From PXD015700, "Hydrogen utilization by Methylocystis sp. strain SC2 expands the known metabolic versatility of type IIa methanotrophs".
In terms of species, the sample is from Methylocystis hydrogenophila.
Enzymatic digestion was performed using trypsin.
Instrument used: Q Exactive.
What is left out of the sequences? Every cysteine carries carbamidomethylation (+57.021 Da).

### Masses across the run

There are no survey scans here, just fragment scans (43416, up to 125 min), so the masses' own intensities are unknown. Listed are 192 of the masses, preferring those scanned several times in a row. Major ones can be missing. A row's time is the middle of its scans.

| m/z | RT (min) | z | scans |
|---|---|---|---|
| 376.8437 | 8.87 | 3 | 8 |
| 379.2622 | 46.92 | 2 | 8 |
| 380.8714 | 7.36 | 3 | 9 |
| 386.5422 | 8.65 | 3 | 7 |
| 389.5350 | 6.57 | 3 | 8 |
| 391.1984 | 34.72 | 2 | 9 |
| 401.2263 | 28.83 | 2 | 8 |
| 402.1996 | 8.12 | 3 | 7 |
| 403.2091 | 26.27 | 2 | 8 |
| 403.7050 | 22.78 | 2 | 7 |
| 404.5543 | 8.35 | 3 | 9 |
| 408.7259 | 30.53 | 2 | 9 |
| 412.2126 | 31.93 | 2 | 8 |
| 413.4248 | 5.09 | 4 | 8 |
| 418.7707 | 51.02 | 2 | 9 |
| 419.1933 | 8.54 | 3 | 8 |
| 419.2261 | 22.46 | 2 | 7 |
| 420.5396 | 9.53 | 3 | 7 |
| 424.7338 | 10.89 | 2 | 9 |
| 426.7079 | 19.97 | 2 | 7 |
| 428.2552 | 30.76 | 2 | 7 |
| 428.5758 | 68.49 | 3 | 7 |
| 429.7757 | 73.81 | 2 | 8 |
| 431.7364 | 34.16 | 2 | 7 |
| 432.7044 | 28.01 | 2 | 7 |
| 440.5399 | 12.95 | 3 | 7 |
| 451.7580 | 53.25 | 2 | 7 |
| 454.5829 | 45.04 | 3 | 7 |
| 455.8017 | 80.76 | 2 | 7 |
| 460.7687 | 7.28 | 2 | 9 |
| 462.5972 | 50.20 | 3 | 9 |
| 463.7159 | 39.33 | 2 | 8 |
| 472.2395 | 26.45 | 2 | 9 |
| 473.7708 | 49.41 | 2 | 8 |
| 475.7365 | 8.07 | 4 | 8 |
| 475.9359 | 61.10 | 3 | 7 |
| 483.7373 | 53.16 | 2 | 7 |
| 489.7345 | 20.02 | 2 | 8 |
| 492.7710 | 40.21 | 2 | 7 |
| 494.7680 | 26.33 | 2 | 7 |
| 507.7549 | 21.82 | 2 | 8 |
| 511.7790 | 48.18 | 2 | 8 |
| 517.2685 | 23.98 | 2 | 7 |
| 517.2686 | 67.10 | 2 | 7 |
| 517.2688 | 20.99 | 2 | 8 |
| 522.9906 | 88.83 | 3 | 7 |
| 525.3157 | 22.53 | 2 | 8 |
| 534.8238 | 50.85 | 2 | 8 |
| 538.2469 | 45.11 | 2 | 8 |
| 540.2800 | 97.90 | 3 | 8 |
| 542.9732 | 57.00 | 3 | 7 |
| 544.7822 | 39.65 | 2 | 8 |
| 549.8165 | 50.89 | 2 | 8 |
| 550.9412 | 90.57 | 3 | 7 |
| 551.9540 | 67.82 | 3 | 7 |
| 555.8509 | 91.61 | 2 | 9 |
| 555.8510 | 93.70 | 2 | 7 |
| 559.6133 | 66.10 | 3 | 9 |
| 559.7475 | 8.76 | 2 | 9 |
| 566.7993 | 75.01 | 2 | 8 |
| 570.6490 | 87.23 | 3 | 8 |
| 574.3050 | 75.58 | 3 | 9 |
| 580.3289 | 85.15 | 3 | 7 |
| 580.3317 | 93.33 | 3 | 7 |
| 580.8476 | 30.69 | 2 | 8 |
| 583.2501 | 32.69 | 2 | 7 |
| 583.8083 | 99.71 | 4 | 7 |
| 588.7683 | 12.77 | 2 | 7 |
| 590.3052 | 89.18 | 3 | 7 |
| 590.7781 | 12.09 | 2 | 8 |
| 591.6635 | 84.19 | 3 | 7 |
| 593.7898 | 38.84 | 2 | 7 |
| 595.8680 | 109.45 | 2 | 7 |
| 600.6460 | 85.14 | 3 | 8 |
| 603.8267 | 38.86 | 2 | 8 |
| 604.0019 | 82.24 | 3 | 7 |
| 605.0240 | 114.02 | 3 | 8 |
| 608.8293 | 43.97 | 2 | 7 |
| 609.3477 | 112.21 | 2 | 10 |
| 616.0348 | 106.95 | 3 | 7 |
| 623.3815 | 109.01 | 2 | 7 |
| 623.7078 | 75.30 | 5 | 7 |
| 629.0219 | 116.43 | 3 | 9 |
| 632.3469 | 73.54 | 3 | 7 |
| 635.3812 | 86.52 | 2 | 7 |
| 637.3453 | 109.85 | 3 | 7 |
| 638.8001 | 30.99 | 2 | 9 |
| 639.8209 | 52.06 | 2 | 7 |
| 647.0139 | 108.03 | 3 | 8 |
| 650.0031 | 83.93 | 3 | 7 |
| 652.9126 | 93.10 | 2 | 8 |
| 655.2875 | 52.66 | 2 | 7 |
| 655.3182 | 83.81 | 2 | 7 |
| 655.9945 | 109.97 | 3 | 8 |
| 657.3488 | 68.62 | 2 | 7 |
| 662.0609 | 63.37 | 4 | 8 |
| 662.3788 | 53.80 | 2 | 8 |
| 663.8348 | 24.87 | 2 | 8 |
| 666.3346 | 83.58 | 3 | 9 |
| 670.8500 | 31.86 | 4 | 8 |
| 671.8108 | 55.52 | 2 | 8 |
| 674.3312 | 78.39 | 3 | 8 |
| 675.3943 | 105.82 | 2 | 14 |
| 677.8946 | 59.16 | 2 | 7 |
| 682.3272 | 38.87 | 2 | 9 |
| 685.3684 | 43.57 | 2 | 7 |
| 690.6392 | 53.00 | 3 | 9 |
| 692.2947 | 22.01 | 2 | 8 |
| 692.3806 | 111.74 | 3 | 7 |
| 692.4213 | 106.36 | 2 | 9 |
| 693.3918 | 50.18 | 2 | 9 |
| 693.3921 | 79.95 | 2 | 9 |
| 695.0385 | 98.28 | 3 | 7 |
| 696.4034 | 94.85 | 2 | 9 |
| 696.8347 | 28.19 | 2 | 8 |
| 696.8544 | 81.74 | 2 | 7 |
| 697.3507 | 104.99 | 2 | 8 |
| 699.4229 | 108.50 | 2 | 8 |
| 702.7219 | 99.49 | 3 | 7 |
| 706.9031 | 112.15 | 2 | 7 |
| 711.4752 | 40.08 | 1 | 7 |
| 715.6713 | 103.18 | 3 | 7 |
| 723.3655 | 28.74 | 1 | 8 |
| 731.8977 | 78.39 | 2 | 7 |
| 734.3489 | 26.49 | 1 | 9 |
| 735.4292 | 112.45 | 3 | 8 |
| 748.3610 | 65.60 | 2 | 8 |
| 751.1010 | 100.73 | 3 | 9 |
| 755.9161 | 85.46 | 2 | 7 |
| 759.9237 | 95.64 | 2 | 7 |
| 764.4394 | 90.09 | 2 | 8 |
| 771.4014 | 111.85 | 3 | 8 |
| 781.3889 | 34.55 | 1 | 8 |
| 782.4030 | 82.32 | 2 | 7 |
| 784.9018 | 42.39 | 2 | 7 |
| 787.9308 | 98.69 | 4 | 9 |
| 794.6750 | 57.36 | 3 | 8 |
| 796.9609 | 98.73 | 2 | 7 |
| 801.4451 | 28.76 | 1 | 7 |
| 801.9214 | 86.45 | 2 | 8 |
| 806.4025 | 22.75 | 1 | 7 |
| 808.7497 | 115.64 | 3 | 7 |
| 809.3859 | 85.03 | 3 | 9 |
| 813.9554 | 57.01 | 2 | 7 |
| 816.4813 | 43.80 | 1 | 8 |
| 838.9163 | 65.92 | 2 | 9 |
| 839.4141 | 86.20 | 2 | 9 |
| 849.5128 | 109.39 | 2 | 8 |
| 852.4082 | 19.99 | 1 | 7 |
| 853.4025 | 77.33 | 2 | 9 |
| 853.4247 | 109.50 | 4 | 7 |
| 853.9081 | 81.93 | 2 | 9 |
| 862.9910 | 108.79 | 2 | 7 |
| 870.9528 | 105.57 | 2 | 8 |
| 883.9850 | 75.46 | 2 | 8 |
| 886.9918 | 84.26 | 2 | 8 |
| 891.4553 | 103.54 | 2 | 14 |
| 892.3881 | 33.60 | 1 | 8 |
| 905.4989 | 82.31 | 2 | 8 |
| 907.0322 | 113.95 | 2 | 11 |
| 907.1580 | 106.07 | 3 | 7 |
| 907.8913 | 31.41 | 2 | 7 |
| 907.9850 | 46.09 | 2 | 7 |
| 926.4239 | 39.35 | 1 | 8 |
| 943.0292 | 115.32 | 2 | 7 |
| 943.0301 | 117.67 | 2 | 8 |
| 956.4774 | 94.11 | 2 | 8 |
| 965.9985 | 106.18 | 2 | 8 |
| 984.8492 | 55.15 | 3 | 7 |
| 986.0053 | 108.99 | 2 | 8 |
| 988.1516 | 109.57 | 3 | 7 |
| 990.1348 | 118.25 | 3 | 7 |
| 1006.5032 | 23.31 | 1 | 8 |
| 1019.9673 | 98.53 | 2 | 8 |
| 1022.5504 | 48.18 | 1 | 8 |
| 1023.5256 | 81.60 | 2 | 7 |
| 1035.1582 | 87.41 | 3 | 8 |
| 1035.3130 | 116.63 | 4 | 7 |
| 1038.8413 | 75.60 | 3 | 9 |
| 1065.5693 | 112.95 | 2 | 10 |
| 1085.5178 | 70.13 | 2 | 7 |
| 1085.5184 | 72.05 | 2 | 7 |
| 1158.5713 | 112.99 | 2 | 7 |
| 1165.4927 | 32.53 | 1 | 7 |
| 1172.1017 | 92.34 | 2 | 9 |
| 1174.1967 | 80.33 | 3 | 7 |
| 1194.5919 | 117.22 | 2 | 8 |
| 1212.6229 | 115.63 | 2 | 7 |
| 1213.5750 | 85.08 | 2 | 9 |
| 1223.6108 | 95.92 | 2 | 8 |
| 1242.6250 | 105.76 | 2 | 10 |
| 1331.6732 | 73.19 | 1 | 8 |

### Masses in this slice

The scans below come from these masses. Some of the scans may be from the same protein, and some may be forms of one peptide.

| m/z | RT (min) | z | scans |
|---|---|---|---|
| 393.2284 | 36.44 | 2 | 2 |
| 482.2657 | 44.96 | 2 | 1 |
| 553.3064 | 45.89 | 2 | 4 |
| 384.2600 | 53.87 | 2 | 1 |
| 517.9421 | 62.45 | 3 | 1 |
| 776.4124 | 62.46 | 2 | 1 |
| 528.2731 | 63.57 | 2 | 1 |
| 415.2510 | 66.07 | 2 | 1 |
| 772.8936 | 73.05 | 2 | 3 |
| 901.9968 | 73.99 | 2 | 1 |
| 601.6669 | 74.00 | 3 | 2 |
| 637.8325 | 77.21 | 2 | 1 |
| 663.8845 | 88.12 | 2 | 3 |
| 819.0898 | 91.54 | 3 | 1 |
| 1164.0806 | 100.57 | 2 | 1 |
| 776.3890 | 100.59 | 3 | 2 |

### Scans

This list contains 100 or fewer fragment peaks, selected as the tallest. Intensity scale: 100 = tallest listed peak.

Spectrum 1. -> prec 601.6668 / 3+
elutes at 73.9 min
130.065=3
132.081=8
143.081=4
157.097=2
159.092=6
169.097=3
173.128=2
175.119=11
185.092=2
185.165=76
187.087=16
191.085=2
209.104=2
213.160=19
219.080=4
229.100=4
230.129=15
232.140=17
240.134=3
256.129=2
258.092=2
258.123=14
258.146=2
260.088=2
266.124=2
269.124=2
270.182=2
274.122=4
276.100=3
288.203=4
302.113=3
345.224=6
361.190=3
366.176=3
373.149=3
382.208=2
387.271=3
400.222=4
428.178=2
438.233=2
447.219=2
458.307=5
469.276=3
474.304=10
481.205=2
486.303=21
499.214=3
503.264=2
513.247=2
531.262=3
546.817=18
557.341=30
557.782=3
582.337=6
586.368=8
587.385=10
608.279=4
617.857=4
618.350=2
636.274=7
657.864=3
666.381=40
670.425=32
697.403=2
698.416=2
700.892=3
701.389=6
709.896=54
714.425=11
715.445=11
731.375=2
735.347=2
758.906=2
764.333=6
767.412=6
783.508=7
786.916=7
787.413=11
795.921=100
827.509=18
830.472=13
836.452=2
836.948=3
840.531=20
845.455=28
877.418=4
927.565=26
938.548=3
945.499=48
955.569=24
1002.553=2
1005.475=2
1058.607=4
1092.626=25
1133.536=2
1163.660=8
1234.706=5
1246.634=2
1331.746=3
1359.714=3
Shortlist:
1. IVGDSPAAHQLQQLIGR | 99%
Fragment matches: 175.119 y1, 232.140 y2, 345.224 y3, 458.307 y4, 586.368 y5, 714.425 y6, 827.509 y7, 955.569 y8, 1092.626 y9, 546.817 y9 2+, 1163.660 y10, 582.337 y10 2+, 1234.706 y11, 617.857 y11 2+, 1331.746 y12, 666.381 y12 2+, 709.896 y13 2+, 767.412 y14 2+, 795.921 y15 2+, 845.455 y16 2+, 213.160 b2, 270.182 b3, 697.403 y6-NH3, 938.548 y8-NH3, 657.864 y12-NH3 2+, 700.892 y13-H2O 2+, 701.389 y13-NH3 2+, 786.916 y15-H2O 2+, 787.413 y15-NH3 2+, 836.452 y16-H2O 2+, 836.948 y16-NH3 2+, 185.165 a2, 143.081 AA internal, 157.097 VG internal, 169.097 PA internal, 185.092 SP internal, 209.104 AH internal, 240.134 PAA internal, 256.129 SPA internal, 260.088 GDS internal, 266.124 HQ internal

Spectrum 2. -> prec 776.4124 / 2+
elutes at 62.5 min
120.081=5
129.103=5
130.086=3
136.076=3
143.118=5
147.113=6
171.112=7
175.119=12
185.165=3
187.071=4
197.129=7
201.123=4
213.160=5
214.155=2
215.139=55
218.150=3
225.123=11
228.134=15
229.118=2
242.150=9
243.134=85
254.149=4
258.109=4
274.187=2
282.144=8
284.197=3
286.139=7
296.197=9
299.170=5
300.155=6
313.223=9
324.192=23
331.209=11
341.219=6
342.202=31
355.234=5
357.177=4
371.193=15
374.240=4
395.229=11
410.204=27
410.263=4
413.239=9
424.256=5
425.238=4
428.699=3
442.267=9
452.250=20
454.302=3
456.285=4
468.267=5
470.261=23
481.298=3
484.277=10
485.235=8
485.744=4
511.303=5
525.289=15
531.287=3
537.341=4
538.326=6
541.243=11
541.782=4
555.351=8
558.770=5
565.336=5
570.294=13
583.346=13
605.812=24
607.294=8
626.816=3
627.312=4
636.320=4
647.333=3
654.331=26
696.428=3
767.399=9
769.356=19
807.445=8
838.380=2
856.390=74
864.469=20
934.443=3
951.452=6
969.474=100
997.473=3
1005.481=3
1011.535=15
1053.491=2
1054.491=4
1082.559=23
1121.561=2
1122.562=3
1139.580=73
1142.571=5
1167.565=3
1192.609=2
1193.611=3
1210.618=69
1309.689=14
Shortlist:
1. ELVAGILSDEGHGVR | 99%
Fragment matches: 175.119 y1, 274.187 y2, 331.209 y3, 468.267 y4, 525.289 y5, 654.331 y6, 769.356 y7, 856.390 y8, 428.699 y8 2+, 969.474 y9, 1082.559 y10, 541.782 y10 2+, 1139.580 y11, 570.294 y11 2+, 1210.618 y12, 605.812 y12 2+, 1309.689 y13, 243.134 b2, 342.202 b3, 413.239 b4, 470.261 b5, 583.346 b6, 696.428 b7, 636.320 y6-H2O, 838.380 y8-H2O, 1121.561 y11-H2O, 1122.562 y11-NH3, 1192.609 y12-H2O, 225.123 b2-H2O, 324.192 b3-H2O, 395.229 b4-H2O, 452.250 b5-H2O, 565.336 b6-H2O, 215.139 a2, 442.267 a5, 555.351 a6, 767.399 prec-H2O 2+, 143.118 VA-CO internal, 171.112 VA internal, 185.165 LV-CO internal, 187.071 EG internal, 201.123 LS internal, 213.160 LV internal, 228.134 VAG internal, 242.150 AGI internal, 284.197 LVA internal, 341.219 LVAG internal, 355.234 AGIL internal, 1193.611 y12-H2O M+1

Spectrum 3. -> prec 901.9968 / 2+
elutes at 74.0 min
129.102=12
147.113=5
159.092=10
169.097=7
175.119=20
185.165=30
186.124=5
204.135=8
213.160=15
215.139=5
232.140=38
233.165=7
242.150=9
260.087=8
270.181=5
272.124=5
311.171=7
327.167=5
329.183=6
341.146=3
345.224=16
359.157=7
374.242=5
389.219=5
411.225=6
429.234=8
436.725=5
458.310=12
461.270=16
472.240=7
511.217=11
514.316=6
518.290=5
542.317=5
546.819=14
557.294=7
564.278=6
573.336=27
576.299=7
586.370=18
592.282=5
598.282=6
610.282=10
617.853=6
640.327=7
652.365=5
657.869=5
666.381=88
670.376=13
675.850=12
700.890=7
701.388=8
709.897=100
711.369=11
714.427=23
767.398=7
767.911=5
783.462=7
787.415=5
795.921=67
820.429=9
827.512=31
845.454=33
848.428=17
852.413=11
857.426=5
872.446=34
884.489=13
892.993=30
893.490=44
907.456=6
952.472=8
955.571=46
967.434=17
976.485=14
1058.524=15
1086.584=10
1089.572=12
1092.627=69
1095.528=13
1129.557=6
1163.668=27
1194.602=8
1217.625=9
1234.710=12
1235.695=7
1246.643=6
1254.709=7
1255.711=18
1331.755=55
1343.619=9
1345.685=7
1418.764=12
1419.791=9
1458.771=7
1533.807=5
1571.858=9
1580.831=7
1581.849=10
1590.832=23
The same neutral mass as scan 1, in a different charge state and at about the same time. Recurring here: scan 1's y10, y11, y11 2+, y12, y12 2+, y13 2+, y15 2+ and y16 2+.
Shortlist:
1. IVGDSPAAHQLQQLIGR | 99%
Fragment matches: 175.119 y1, 232.140 y2, 345.224 y3, 458.310 y4, 586.370 y5, 714.427 y6, 827.512 y7, 955.571 y8, 1092.627 y9, 546.819 y9 2+, 1163.668 y10, 1234.710 y11, 617.853 y11 2+, 1331.755 y12, 666.381 y12 2+, 709.897 y13 2+, 1533.807 y14, 1590.832 y15, 795.921 y15 2+, 845.454 y16 2+, 213.160 b2, 270.181 b3, 472.240 b5, 640.327 b7, 711.369 b8, 848.428 b9, 976.485 b10, 1089.572 b11, 1217.625 b12, 1345.685 b13, 1458.771 b14, 1571.858 b15, 657.869 y12-NH3 2+, 700.890 y13-H2O 2+, 701.388 y13-NH3 2+, 787.415 y15-NH3 2+, 185.165 a2, 820.429 a9, 892.993 prec-H2O 2+, 893.490 prec-NH3 2+, 169.097 PA internal, 242.150 QL internal, 260.087 GDS internal, 272.124 VGD internal, 327.167 SPAA internal, 359.157 VGDS internal

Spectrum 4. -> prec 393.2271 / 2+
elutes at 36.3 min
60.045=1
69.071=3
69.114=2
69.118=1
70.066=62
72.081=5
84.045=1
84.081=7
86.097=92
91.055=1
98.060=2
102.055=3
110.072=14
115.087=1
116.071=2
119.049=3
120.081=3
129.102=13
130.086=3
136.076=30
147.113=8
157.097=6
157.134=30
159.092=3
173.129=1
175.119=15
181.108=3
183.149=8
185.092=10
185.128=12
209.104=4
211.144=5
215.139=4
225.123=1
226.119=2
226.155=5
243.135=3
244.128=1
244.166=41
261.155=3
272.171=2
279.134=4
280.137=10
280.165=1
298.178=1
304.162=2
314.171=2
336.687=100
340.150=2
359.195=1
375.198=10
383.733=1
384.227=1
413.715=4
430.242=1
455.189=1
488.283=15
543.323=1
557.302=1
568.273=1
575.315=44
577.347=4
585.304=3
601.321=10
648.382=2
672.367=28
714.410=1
Shortlist:
1. IPSLAER | 99%
Fragment matches: 175.119 y1, 304.162 y2, 375.198 y3, 488.283 y4, 575.315 y5, 672.367 y6, 336.687 y6 2+, 211.144 b2, 298.178 b3, 557.302 y5-H2O, 280.165 b3-H2O, 183.149 a2, 384.227 prec-H2O 2+, 157.097 PS-CO internal, 157.134 LA-CO internal, 185.092 PS internal, 185.128 LA internal, 314.171 LAE internal, 60.045 imm(S), 70.066 imm(P), 84.045 imm(E-H2O), 86.097 imm(L/I), 102.055 imm(E)

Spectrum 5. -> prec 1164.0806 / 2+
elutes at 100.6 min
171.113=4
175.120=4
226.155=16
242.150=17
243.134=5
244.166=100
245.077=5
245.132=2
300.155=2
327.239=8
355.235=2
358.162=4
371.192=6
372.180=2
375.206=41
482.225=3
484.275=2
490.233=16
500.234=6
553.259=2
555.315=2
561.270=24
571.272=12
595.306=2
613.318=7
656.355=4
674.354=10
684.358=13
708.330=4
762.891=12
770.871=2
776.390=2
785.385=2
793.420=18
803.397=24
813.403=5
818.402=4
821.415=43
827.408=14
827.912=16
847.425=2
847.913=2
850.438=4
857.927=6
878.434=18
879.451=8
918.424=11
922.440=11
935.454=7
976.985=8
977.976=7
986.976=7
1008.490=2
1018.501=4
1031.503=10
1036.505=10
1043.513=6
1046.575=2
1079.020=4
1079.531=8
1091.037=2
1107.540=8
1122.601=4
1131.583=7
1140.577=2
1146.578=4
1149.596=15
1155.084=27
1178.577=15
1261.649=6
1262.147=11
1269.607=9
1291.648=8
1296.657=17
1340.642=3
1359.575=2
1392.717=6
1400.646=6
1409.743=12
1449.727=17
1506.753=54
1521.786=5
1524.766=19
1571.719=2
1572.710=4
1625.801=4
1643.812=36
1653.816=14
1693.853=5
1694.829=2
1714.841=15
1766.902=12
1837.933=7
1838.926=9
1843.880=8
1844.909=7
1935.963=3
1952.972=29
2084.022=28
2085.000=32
Shortlist:
1. IGALEEAHGGTLFLDEIADMPK | 99%
Fragment matches: 244.166 y2, 375.206 y3, 490.233 y4, 561.270 y5, 674.354 y6, 803.397 y7, 918.424 y8, 1031.503 y9, 1178.577 y10, 1291.648 y11, 1392.717 y12, 1449.727 y13, 1506.753 y14, 1643.812 y15, 1714.841 y16, 857.927 y16 2+, 1843.880 y17, 922.440 y17 2+, 986.976 y18 2+, 1043.513 y19 2+, 1079.020 y20 2+, 1107.540 y21 2+, 171.113 b2, 242.150 b3, 355.235 b4, 484.275 b5, 613.318 b6, 684.358 b7, 821.415 b8, 878.434 b9, 935.454 b10, 1036.505 b11, 1149.596 b12, 1296.657 b13, 1409.743 b14, 1524.766 b15, 762.891 b15 2+, 1653.816 b16, 827.408 b16 2+, 1766.902 b17, 1837.933 b18, 1952.972 b19, 976.985 b19 2+, 2084.022 b20, 1091.037 b21 2+, 226.155 y2-H2O, 785.385 y7-H2O, 1625.801 y15-H2O, 813.403 y15-H2O 2+, 977.976 y18-H2O 2+, 595.306 b6-H2O, 1018.501 b11-H2O, 1131.583 b12-H2O, 818.402 b16-H2O 2+, 327.239 a4, 793.420 a8, 850.438 a9, 1155.084 prec-H2O 2+, 243.134 LE internal, 245.077 DE internal, 300.155 IAD internal, 358.162 LDE internal, 371.192 GALE internal, 372.180 LEE internal, 827.912 b16 2+ M+1, 1838.926 b18 M+1

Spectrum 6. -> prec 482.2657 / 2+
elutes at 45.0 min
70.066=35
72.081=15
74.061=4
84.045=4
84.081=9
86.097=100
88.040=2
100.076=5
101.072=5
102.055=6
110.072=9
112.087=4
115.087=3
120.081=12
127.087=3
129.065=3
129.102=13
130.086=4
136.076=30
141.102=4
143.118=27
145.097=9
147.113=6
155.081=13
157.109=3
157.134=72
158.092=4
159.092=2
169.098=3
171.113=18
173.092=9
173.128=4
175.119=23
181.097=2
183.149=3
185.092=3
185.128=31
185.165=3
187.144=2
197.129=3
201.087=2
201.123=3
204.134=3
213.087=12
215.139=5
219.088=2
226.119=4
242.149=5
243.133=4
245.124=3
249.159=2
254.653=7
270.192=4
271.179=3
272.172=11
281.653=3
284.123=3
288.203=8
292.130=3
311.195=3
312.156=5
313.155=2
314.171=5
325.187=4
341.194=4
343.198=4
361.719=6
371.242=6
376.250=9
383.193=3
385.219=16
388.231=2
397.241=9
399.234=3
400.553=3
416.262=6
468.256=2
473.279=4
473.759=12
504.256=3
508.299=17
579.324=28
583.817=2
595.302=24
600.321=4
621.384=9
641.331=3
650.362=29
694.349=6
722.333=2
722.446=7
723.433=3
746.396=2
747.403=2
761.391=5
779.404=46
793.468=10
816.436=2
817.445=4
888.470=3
Shortlist:
1. ALEAYQLR | 99%
Fragment matches: 175.119 y1, 288.203 y2, 416.262 y3, 579.324 y4, 650.362 y5, 779.404 y6, 185.128 b2, 314.171 b3, 157.109 y1-H2O, 158.092 y1-NH3, 270.192 y2-H2O, 271.179 y2-NH3, 399.234 y3-NH3, 281.653 y4-NH3 2+, 761.391 y6-H2O, 157.134 a2, 173.092 EA-CO internal, 201.087 EA internal, 215.139 LE-CO internal, 242.149 QL internal, 243.133 LE internal, 292.130 YQ internal, 84.045 imm(E-H2O), 86.097 imm(L/I), 101.072 imm(Q), 102.055 imm(E), 112.087 imm(R-NH3), 136.076 imm(Y)

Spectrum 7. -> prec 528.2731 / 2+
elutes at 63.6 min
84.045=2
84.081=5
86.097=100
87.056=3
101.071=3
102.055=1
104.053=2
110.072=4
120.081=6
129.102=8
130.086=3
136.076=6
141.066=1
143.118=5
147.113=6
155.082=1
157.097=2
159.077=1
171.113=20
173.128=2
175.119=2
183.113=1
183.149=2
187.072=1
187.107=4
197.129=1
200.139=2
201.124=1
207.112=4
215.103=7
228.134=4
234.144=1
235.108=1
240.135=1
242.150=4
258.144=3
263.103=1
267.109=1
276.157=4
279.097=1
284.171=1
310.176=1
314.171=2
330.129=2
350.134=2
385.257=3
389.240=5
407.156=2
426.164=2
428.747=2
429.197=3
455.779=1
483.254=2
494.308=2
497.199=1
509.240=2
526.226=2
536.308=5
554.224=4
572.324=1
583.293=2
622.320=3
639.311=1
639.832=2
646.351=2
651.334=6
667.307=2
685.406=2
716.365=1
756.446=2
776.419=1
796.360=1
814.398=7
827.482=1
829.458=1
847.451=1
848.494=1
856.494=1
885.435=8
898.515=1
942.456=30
Shortlist:
1. IGAYDFIEK | 99%
Fragment matches: 147.113 y1, 276.157 y2, 389.240 y3, 536.308 y4, 651.334 y5, 814.398 y6, 885.435 y7, 942.456 y8, 171.113 b2, 242.150 b3, 667.307 b6, 129.102 y1-H2O, 130.086 y1-NH3, 258.144 y2-H2O, 143.118 a2, 639.311 a6, 207.112 AY-CO internal, 235.108 AY internal, 263.103 DF internal, 279.097 YD internal, 350.134 AYD internal, 407.156 GAYD internal, 426.164 YDF internal, 497.199 AYDF internal, 84.045 imm(E-H2O), 84.081 imm(K-NH3), 86.097 imm(L/I), 102.055 imm(E), 120.081 imm(F), 136.076 imm(Y)

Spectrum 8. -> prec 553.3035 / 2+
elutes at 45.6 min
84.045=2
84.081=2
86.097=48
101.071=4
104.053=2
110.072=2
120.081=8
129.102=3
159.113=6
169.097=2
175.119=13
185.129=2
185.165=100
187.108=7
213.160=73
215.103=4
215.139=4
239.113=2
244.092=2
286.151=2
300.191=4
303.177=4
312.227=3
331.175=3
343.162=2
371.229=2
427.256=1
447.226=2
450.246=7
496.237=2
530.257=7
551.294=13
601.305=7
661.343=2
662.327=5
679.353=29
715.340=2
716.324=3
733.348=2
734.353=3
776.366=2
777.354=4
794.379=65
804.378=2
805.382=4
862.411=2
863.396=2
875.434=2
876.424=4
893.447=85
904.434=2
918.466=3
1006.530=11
Shortlist:
1. VLVDQTFQR | 99%
Fragment matches: 175.119 y1, 303.177 y2, 450.246 y3, 551.294 y4, 679.353 y5, 794.379 y6, 893.447 y7, 447.226 y7 2+, 1006.530 y8, 213.160 b2, 312.227 b3, 427.256 b4, 286.151 y2-NH3, 661.343 y5-H2O, 662.327 y5-NH3, 331.175 y5-H2O 2+, 776.366 y6-H2O, 777.354 y6-NH3, 875.434 y7-H2O, 876.424 y7-NH3, 185.165 a2, 187.108 VD-CO internal, 215.103 VD internal, 244.092 DQ internal, 343.162 VDQ internal, 84.045 imm(Q-NH3), 86.097 imm(L/I), 101.071 imm(Q), 120.081 imm(F)

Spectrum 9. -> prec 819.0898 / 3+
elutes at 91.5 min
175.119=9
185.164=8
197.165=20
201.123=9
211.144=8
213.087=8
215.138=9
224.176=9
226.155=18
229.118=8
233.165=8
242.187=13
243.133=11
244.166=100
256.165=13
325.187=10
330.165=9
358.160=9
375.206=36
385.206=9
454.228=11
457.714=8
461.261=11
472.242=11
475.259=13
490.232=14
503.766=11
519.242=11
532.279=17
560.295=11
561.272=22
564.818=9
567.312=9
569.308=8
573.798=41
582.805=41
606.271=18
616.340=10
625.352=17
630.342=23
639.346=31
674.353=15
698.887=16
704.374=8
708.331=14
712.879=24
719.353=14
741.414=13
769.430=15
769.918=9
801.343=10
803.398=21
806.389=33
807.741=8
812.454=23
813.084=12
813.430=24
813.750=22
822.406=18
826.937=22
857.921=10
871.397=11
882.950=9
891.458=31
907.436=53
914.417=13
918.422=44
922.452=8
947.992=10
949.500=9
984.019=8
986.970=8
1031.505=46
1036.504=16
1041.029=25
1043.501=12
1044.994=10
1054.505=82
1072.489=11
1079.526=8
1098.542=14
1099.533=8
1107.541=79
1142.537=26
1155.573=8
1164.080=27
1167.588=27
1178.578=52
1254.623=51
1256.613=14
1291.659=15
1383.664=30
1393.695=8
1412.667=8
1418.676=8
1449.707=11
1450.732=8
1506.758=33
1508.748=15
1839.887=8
Relative to scan 5, this peptide measures about 128.10 Da heavier. Recurring here: scan 5's y10, y11, y14, y16 2+, y17 2+, y18 2+, y19 2+ and y21 2+. Shifted by that mass, divided by the ion's charge: scan 5's b6 to 741.414 (b7 here), b7 to 812.454 (b8 here), b8 to 949.500 (b9 here), b15 2+ to 826.937 (b16 2+ here), b16 2+ to 891.458 (b17 2+ here).
Shortlist:
1. KIGALEEAHGGTLFLDEIADMPK | 99%
Fragment matches: 244.166 y2, 375.206 y3, 490.232 y4, 561.272 y5, 674.353 y6, 803.398 y7, 918.422 y8, 1031.505 y9, 1178.578 y10, 1291.659 y11, 1506.758 y14, 822.406 y15 2+, 857.921 y16 2+, 922.452 y17 2+, 986.970 y18 2+, 1043.501 y19 2+, 1107.541 y21 2+, 1164.080 y22 2+, 242.187 b2, 741.414 b7, 812.454 b8, 949.500 b9, 475.259 b9 2+, 503.766 b10 2+, 532.279 b11 2+, 582.805 b12 2+, 639.346 b13 2+, 712.879 b14 2+, 769.430 b15 2+, 826.937 b16 2+, 891.458 b17 2+, 947.992 b18 2+, 1041.029 b20 2+, 226.155 y2-H2O, 1098.542 y21-H2O 2+, 1155.573 y22-NH3 2+, 224.176 b2-H2O, 233.165 b5-H2O 2+, 573.798 b12-H2O 2+, 630.342 b13-H2O 2+, 704.374 b14-NH3 2+, 882.950 b17-NH3 2+, 813.084 prec-H2O 3+, 201.123 LD-CO internal, 215.138 TL internal, 229.118 LD internal, 243.133 LE internal, 358.160 LDE internal

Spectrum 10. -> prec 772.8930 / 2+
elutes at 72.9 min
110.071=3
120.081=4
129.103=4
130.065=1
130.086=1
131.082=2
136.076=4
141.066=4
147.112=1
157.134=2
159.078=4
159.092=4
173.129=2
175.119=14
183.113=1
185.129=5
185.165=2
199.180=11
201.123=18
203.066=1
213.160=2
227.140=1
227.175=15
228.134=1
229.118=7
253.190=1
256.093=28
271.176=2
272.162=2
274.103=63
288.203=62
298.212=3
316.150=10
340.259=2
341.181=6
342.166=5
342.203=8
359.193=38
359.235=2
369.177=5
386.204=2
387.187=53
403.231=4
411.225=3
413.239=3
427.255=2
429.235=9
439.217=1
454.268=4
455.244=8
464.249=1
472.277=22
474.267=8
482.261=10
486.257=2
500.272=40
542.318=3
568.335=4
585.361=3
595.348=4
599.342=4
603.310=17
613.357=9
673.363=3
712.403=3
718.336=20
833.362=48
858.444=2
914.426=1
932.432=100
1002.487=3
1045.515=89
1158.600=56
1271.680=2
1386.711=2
Shortlist:
1. ASDILIVDDEADIR | 99%
Fragment matches: 175.119 y1, 288.203 y2, 403.231 y3, 474.267 y4, 603.310 y5, 718.336 y6, 833.362 y7, 932.432 y8, 1045.515 y9, 1158.600 y10, 1271.680 y11, 1386.711 y12, 159.078 b2, 274.103 b3, 387.187 b4, 500.272 b5, 613.357 b6, 271.176 y2-NH3, 386.204 y3-NH3, 914.426 y8-H2O, 141.066 b2-H2O, 256.093 b3-H2O, 369.177 b4-H2O, 482.261 b5-H2O, 595.348 b6-H2O, 131.082 a2, 359.193 a4, 472.277 a5, 585.361 a6, 185.165 IV-CO internal, 199.180 IL-CO internal, 201.123 DI-CO internal, 203.066 SD internal, 213.160 IV internal, 227.175 IL internal, 229.118 DI internal, 316.150 SDI internal, 340.259 ILI internal, 342.203 DIL internal, 429.235 SDIL internal

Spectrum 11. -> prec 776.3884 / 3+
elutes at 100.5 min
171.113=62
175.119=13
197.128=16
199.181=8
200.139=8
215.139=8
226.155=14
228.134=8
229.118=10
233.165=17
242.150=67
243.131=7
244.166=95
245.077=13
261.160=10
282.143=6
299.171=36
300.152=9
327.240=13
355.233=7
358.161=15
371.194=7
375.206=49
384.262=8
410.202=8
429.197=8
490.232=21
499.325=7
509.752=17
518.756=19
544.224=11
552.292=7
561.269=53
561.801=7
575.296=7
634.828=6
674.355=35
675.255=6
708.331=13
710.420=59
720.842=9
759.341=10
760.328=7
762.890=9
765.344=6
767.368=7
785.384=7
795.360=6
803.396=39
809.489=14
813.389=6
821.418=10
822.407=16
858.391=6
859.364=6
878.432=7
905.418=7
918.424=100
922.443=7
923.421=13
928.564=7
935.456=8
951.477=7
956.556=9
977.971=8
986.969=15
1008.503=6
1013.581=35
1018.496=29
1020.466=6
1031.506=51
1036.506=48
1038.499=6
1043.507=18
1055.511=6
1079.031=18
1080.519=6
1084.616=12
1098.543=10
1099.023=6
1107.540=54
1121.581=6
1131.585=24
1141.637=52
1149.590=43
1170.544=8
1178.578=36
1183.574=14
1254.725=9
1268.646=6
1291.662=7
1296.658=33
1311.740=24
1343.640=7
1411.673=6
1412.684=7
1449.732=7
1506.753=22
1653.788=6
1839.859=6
The same neutral mass as scan 5, in a different charge state and at about the same time. Recurring here: scan 5's y11, y13, y14, y17 2+, y18 2+, y19 2+, y20 2+ and y21 2+.
Shortlist:
1. IGALEEAHGGTLFLDEIADMPK | 99%
Fragment matches: 244.166 y2, 375.206 y3, 490.232 y4, 561.269 y5, 674.355 y6, 803.396 y7, 918.424 y8, 1031.506 y9, 1178.578 y10, 1291.662 y11, 1449.732 y13, 1506.753 y14, 822.407 y15 2+, 922.443 y17 2+, 986.969 y18 2+, 1043.507 y19 2+, 1079.031 y20 2+, 1107.540 y21 2+, 171.113 b2, 242.150 b3, 355.233 b4, 821.418 b8, 878.432 b9, 935.456 b10, 1036.506 b11, 518.756 b11 2+, 1149.590 b12, 575.296 b12 2+, 1296.658 b13, 762.890 b15 2+, 226.155 y2-H2O, 785.384 y7-H2O, 977.971 y18-H2O 2+, 1098.543 y21-H2O 2+, 1099.023 y21-NH3 2+, 1018.496 b11-H2O, 509.752 b11-H2O 2+, 1131.585 b12-H2O, 327.240 a4, 197.128 TL-H2O internal, 215.139 TL internal, 229.118 LD internal, 233.165 LF-CO internal, 245.077 DE internal, 261.160 LF internal, 358.161 LDE internal, 371.194 GALE internal, 429.197 DEIA internal
Probable co-eluting peptide: IQGIGAGFVPPILDR (2+, m/z 776.95): 175.119 y1, 299.171 b3, 710.420 y6, 809.489 y7, 956.556 y8, 1013.581 y9, 1084.616 y10, 1141.637 y11, 1254.725 y12, 1311.740 y13

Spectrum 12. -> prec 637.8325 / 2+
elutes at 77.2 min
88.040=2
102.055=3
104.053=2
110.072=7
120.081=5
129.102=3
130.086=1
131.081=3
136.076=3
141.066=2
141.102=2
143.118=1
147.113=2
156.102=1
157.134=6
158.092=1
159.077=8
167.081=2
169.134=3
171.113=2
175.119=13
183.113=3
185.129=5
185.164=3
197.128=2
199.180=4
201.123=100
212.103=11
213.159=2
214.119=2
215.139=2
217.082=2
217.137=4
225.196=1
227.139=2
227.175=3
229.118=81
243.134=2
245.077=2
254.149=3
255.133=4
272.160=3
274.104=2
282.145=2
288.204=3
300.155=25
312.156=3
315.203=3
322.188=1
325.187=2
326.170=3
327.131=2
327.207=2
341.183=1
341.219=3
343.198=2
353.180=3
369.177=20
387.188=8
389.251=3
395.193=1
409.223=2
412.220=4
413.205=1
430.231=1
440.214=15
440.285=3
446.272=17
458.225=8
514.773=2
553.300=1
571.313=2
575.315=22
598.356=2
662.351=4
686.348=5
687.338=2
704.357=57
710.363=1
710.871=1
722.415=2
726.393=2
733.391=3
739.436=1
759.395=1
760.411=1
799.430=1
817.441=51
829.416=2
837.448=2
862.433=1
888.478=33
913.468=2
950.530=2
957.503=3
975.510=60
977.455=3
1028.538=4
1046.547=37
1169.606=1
Shortlist:
1. DLASAIEEGTLR | 99%
Fragment matches: 175.119 y1, 288.204 y2, 389.251 y3, 446.272 y4, 575.315 y5, 704.357 y6, 817.441 y7, 409.223 y7 2+, 888.478 y8, 975.510 y9, 1046.547 y10, 229.118 b2, 300.155 b3, 387.188 b4, 458.225 b5, 571.313 b6, 158.092 y1-NH3, 686.348 y6-H2O, 799.430 y7-H2O, 957.503 y9-H2O, 1028.538 y10-H2O, 514.773 y10-H2O 2+, 282.145 b3-H2O, 369.177 b4-H2O, 440.214 b5-H2O, 553.300 b6-H2O, 88.040 a1, 201.123 a2, 272.160 a3, 430.231 a5, 131.081 AS-CO internal, 141.066 AS-H2O internal, 157.134 LA-CO internal, 159.077 AS internal, 185.129 LA internal, 197.128 TL-H2O internal, 215.139 TL internal, 243.134 IE internal, 343.198 LASA internal, 102.055 imm(E)

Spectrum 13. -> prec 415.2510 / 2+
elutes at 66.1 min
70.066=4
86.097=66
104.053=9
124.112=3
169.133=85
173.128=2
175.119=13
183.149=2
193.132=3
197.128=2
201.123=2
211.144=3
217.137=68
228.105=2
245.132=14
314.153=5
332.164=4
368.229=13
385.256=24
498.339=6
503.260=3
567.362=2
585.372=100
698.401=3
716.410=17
Shortlist:
1. LMSLPLR | 99%
Fragment matches: 175.119 y1, 385.256 y3, 498.339 y4, 585.372 y5, 716.410 y6, 245.132 b2, 332.164 b3, 368.229 y3-NH3, 567.362 y5-H2O, 698.401 y6-H2O, 314.153 b3-H2O, 217.137 a2, 173.128 SL-CO internal, 183.149 LP-CO internal, 201.123 SL internal, 211.144 LP internal, 70.066 imm(P), 86.097 imm(L/I), 104.053 imm(M)

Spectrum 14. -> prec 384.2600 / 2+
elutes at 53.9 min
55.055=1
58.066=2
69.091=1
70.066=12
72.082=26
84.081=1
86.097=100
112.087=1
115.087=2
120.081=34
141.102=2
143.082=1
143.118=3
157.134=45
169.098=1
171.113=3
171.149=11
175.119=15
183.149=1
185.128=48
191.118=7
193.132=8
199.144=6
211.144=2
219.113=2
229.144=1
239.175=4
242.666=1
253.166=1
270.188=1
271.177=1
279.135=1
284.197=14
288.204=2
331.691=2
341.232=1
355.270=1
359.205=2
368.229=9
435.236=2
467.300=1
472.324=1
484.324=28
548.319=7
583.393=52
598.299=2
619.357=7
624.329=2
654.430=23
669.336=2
Shortlist:
1. LAVVPIR | 95%
Fragment matches: 175.119 y1, 288.204 y2, 484.324 y4, 242.666 y4 2+, 583.393 y5, 654.430 y6, 185.128 b2, 284.197 b3, 271.177 y2-NH3, 368.229 y3-NH3, 467.300 y4-NH3, 157.134 a2, 143.118 AV-CO internal, 171.113 AV internal, 171.149 VV-CO internal, 183.149 PI-CO internal, 199.144 VV internal, 211.144 PI internal, 70.066 imm(P), 72.082 imm(V), 86.097 imm(L/I), 112.087 imm(R-NH3)

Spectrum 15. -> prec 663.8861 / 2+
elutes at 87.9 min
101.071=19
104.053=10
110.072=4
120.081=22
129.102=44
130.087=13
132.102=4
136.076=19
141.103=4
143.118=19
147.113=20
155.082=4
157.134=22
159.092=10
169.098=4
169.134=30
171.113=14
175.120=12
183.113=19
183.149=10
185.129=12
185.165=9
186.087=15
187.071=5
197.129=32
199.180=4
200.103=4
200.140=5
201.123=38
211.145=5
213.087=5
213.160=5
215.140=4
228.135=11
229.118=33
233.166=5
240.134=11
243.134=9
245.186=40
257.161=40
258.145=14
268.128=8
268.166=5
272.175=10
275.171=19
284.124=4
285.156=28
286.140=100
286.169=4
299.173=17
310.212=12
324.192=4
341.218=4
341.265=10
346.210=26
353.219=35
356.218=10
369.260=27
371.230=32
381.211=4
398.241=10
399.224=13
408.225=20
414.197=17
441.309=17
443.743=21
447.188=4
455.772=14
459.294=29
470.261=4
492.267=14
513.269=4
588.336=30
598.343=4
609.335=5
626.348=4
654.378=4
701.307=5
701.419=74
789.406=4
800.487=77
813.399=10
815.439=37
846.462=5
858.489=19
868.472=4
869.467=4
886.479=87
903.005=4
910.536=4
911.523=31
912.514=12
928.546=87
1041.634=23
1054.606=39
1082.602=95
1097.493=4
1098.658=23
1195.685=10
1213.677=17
Shortlist: no peptide assigned

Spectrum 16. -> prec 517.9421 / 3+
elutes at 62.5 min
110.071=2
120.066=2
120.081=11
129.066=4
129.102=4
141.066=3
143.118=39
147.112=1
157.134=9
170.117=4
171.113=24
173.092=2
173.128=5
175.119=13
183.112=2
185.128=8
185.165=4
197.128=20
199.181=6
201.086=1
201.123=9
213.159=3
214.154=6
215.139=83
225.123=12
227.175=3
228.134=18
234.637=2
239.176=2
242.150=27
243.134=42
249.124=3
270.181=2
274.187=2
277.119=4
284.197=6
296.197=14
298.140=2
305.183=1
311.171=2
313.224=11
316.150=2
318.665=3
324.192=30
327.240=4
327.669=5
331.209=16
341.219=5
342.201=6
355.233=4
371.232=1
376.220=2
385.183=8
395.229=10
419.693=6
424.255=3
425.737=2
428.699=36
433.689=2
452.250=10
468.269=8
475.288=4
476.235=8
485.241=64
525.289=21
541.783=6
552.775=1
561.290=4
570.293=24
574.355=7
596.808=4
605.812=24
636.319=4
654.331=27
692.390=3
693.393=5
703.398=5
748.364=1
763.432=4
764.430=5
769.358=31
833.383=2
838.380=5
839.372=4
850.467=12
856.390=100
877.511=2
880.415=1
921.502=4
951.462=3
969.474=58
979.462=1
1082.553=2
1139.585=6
The same neutral mass as scan 2, in a different charge state and at about the same time. Shared peaks include that scan's y8, y8 2+, y9, y10, y10 2+, y11, y11 2+ and y12 2+.
Shortlist:
1. ELVAGILSDEGHGVR | 99%
Fragment matches: 175.119 y1, 274.187 y2, 331.209 y3, 468.269 y4, 234.637 y4 2+, 525.289 y5, 654.331 y6, 327.669 y6 2+, 769.358 y7, 385.183 y7 2+, 856.390 y8, 428.699 y8 2+, 969.474 y9, 485.241 y9 2+, 1082.553 y10, 541.783 y10 2+, 1139.585 y11, 570.293 y11 2+, 605.812 y12 2+, 243.134 b2, 342.201 b3, 636.319 y6-H2O, 318.665 y6-H2O 2+, 838.380 y8-H2O, 419.693 y8-H2O 2+, 951.462 y9-H2O, 476.235 y9-H2O 2+, 561.290 y11-H2O 2+, 596.808 y12-H2O 2+, 225.123 b2-H2O, 324.192 b3-H2O, 395.229 b4-H2O, 452.250 b5-H2O, 215.139 a2, 129.066 AG internal, 143.118 VA-CO internal, 171.113 VA internal, 173.128 LS-CO internal, 183.112 LS-H2O internal, 185.165 LV-CO internal, 199.181 IL-CO internal, 201.123 LS internal, 213.159 LV internal, 227.175 IL internal, 228.134 VAG internal, 242.150 AGI internal, 284.197 LVA internal, 298.140 LSD-H2O internal, 316.150 LSD internal, 341.219 LVAG internal, 355.233 AGIL internal, 110.071 imm(H)

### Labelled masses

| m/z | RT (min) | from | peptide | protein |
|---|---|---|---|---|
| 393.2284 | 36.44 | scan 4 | IPSLAER | Sigma-54-dependent Fis family transcriptional regulator (A0ABX6ED90) |
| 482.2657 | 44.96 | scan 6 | ALEAYQLR | Sigma-54-dependent Fis family transcriptional regulator (A0ABX6ED90) |
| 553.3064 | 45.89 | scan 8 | VLVDQTFQR | Sigma-54-dependent Fis family transcriptional regulator (A0ABX6ED90) |
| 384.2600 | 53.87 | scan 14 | LAVVPIR | Sigma-54-dependent Fis family transcriptional regulator (A0ABX6ED90) |
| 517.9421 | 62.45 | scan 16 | ELVAGILSDEGHGVR | Sigma-54-dependent Fis family transcriptional regulator (A0ABX6ED90) |
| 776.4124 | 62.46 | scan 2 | ELVAGILSDEGHGVR | Sigma-54-dependent Fis family transcriptional regulator (A0ABX6ED90) |
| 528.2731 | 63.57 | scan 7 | IGAYDFIEK | Sigma-54-dependent Fis family transcriptional regulator (A0ABX6ED90) |
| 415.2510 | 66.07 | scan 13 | LMSLPLR | Sigma-54-dependent Fis family transcriptional regulator (A0ABX6ED90) |
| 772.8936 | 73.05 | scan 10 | ASDILIVDDEADIR | a variant or close relative of Sigma-54-dependent Fis family transcriptional regulator (A0ABX6ED90) |
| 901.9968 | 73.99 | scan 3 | IVGDSPAAHQLQQLIGR | Sigma-54-dependent Fis family transcriptional regulator (A0ABX6ED90) |
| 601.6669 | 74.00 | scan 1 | IVGDSPAAHQLQQLIGR | Sigma-54-dependent Fis family transcriptional regulator (A0ABX6ED90) |
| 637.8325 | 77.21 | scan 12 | DLASAIEEGTLR | Sigma-54-dependent Fis family transcriptional regulator (A0ABX6ED90) |
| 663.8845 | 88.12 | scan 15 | unknown | - |
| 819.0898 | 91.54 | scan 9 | KIGALEEAHGGTLFLDEIADMPK | Sigma-54-dependent Fis family transcriptional regulator (A0ABX6ED90) |
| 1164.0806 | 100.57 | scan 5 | IGALEEAHGGTLFLDEIADMPK | Sigma-54-dependent Fis family transcriptional regulator (A0ABX6ED90) |
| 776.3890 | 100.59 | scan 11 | IGALEEAHGGTLFLDEIADMPK | Sigma-54-dependent Fis family transcriptional regulator (A0ABX6ED90) |

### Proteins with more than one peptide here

- Scans 1, 2, 3, 4, 5, 6, 7, 8, 9, 10, 11, 12, 13, 14 and 16: 12 peptides of Sigma-54-dependent Fis family transcriptional regulator (F7D13_00665, A0ABX6ED90, Methylocystis rosea) or of its close relatives.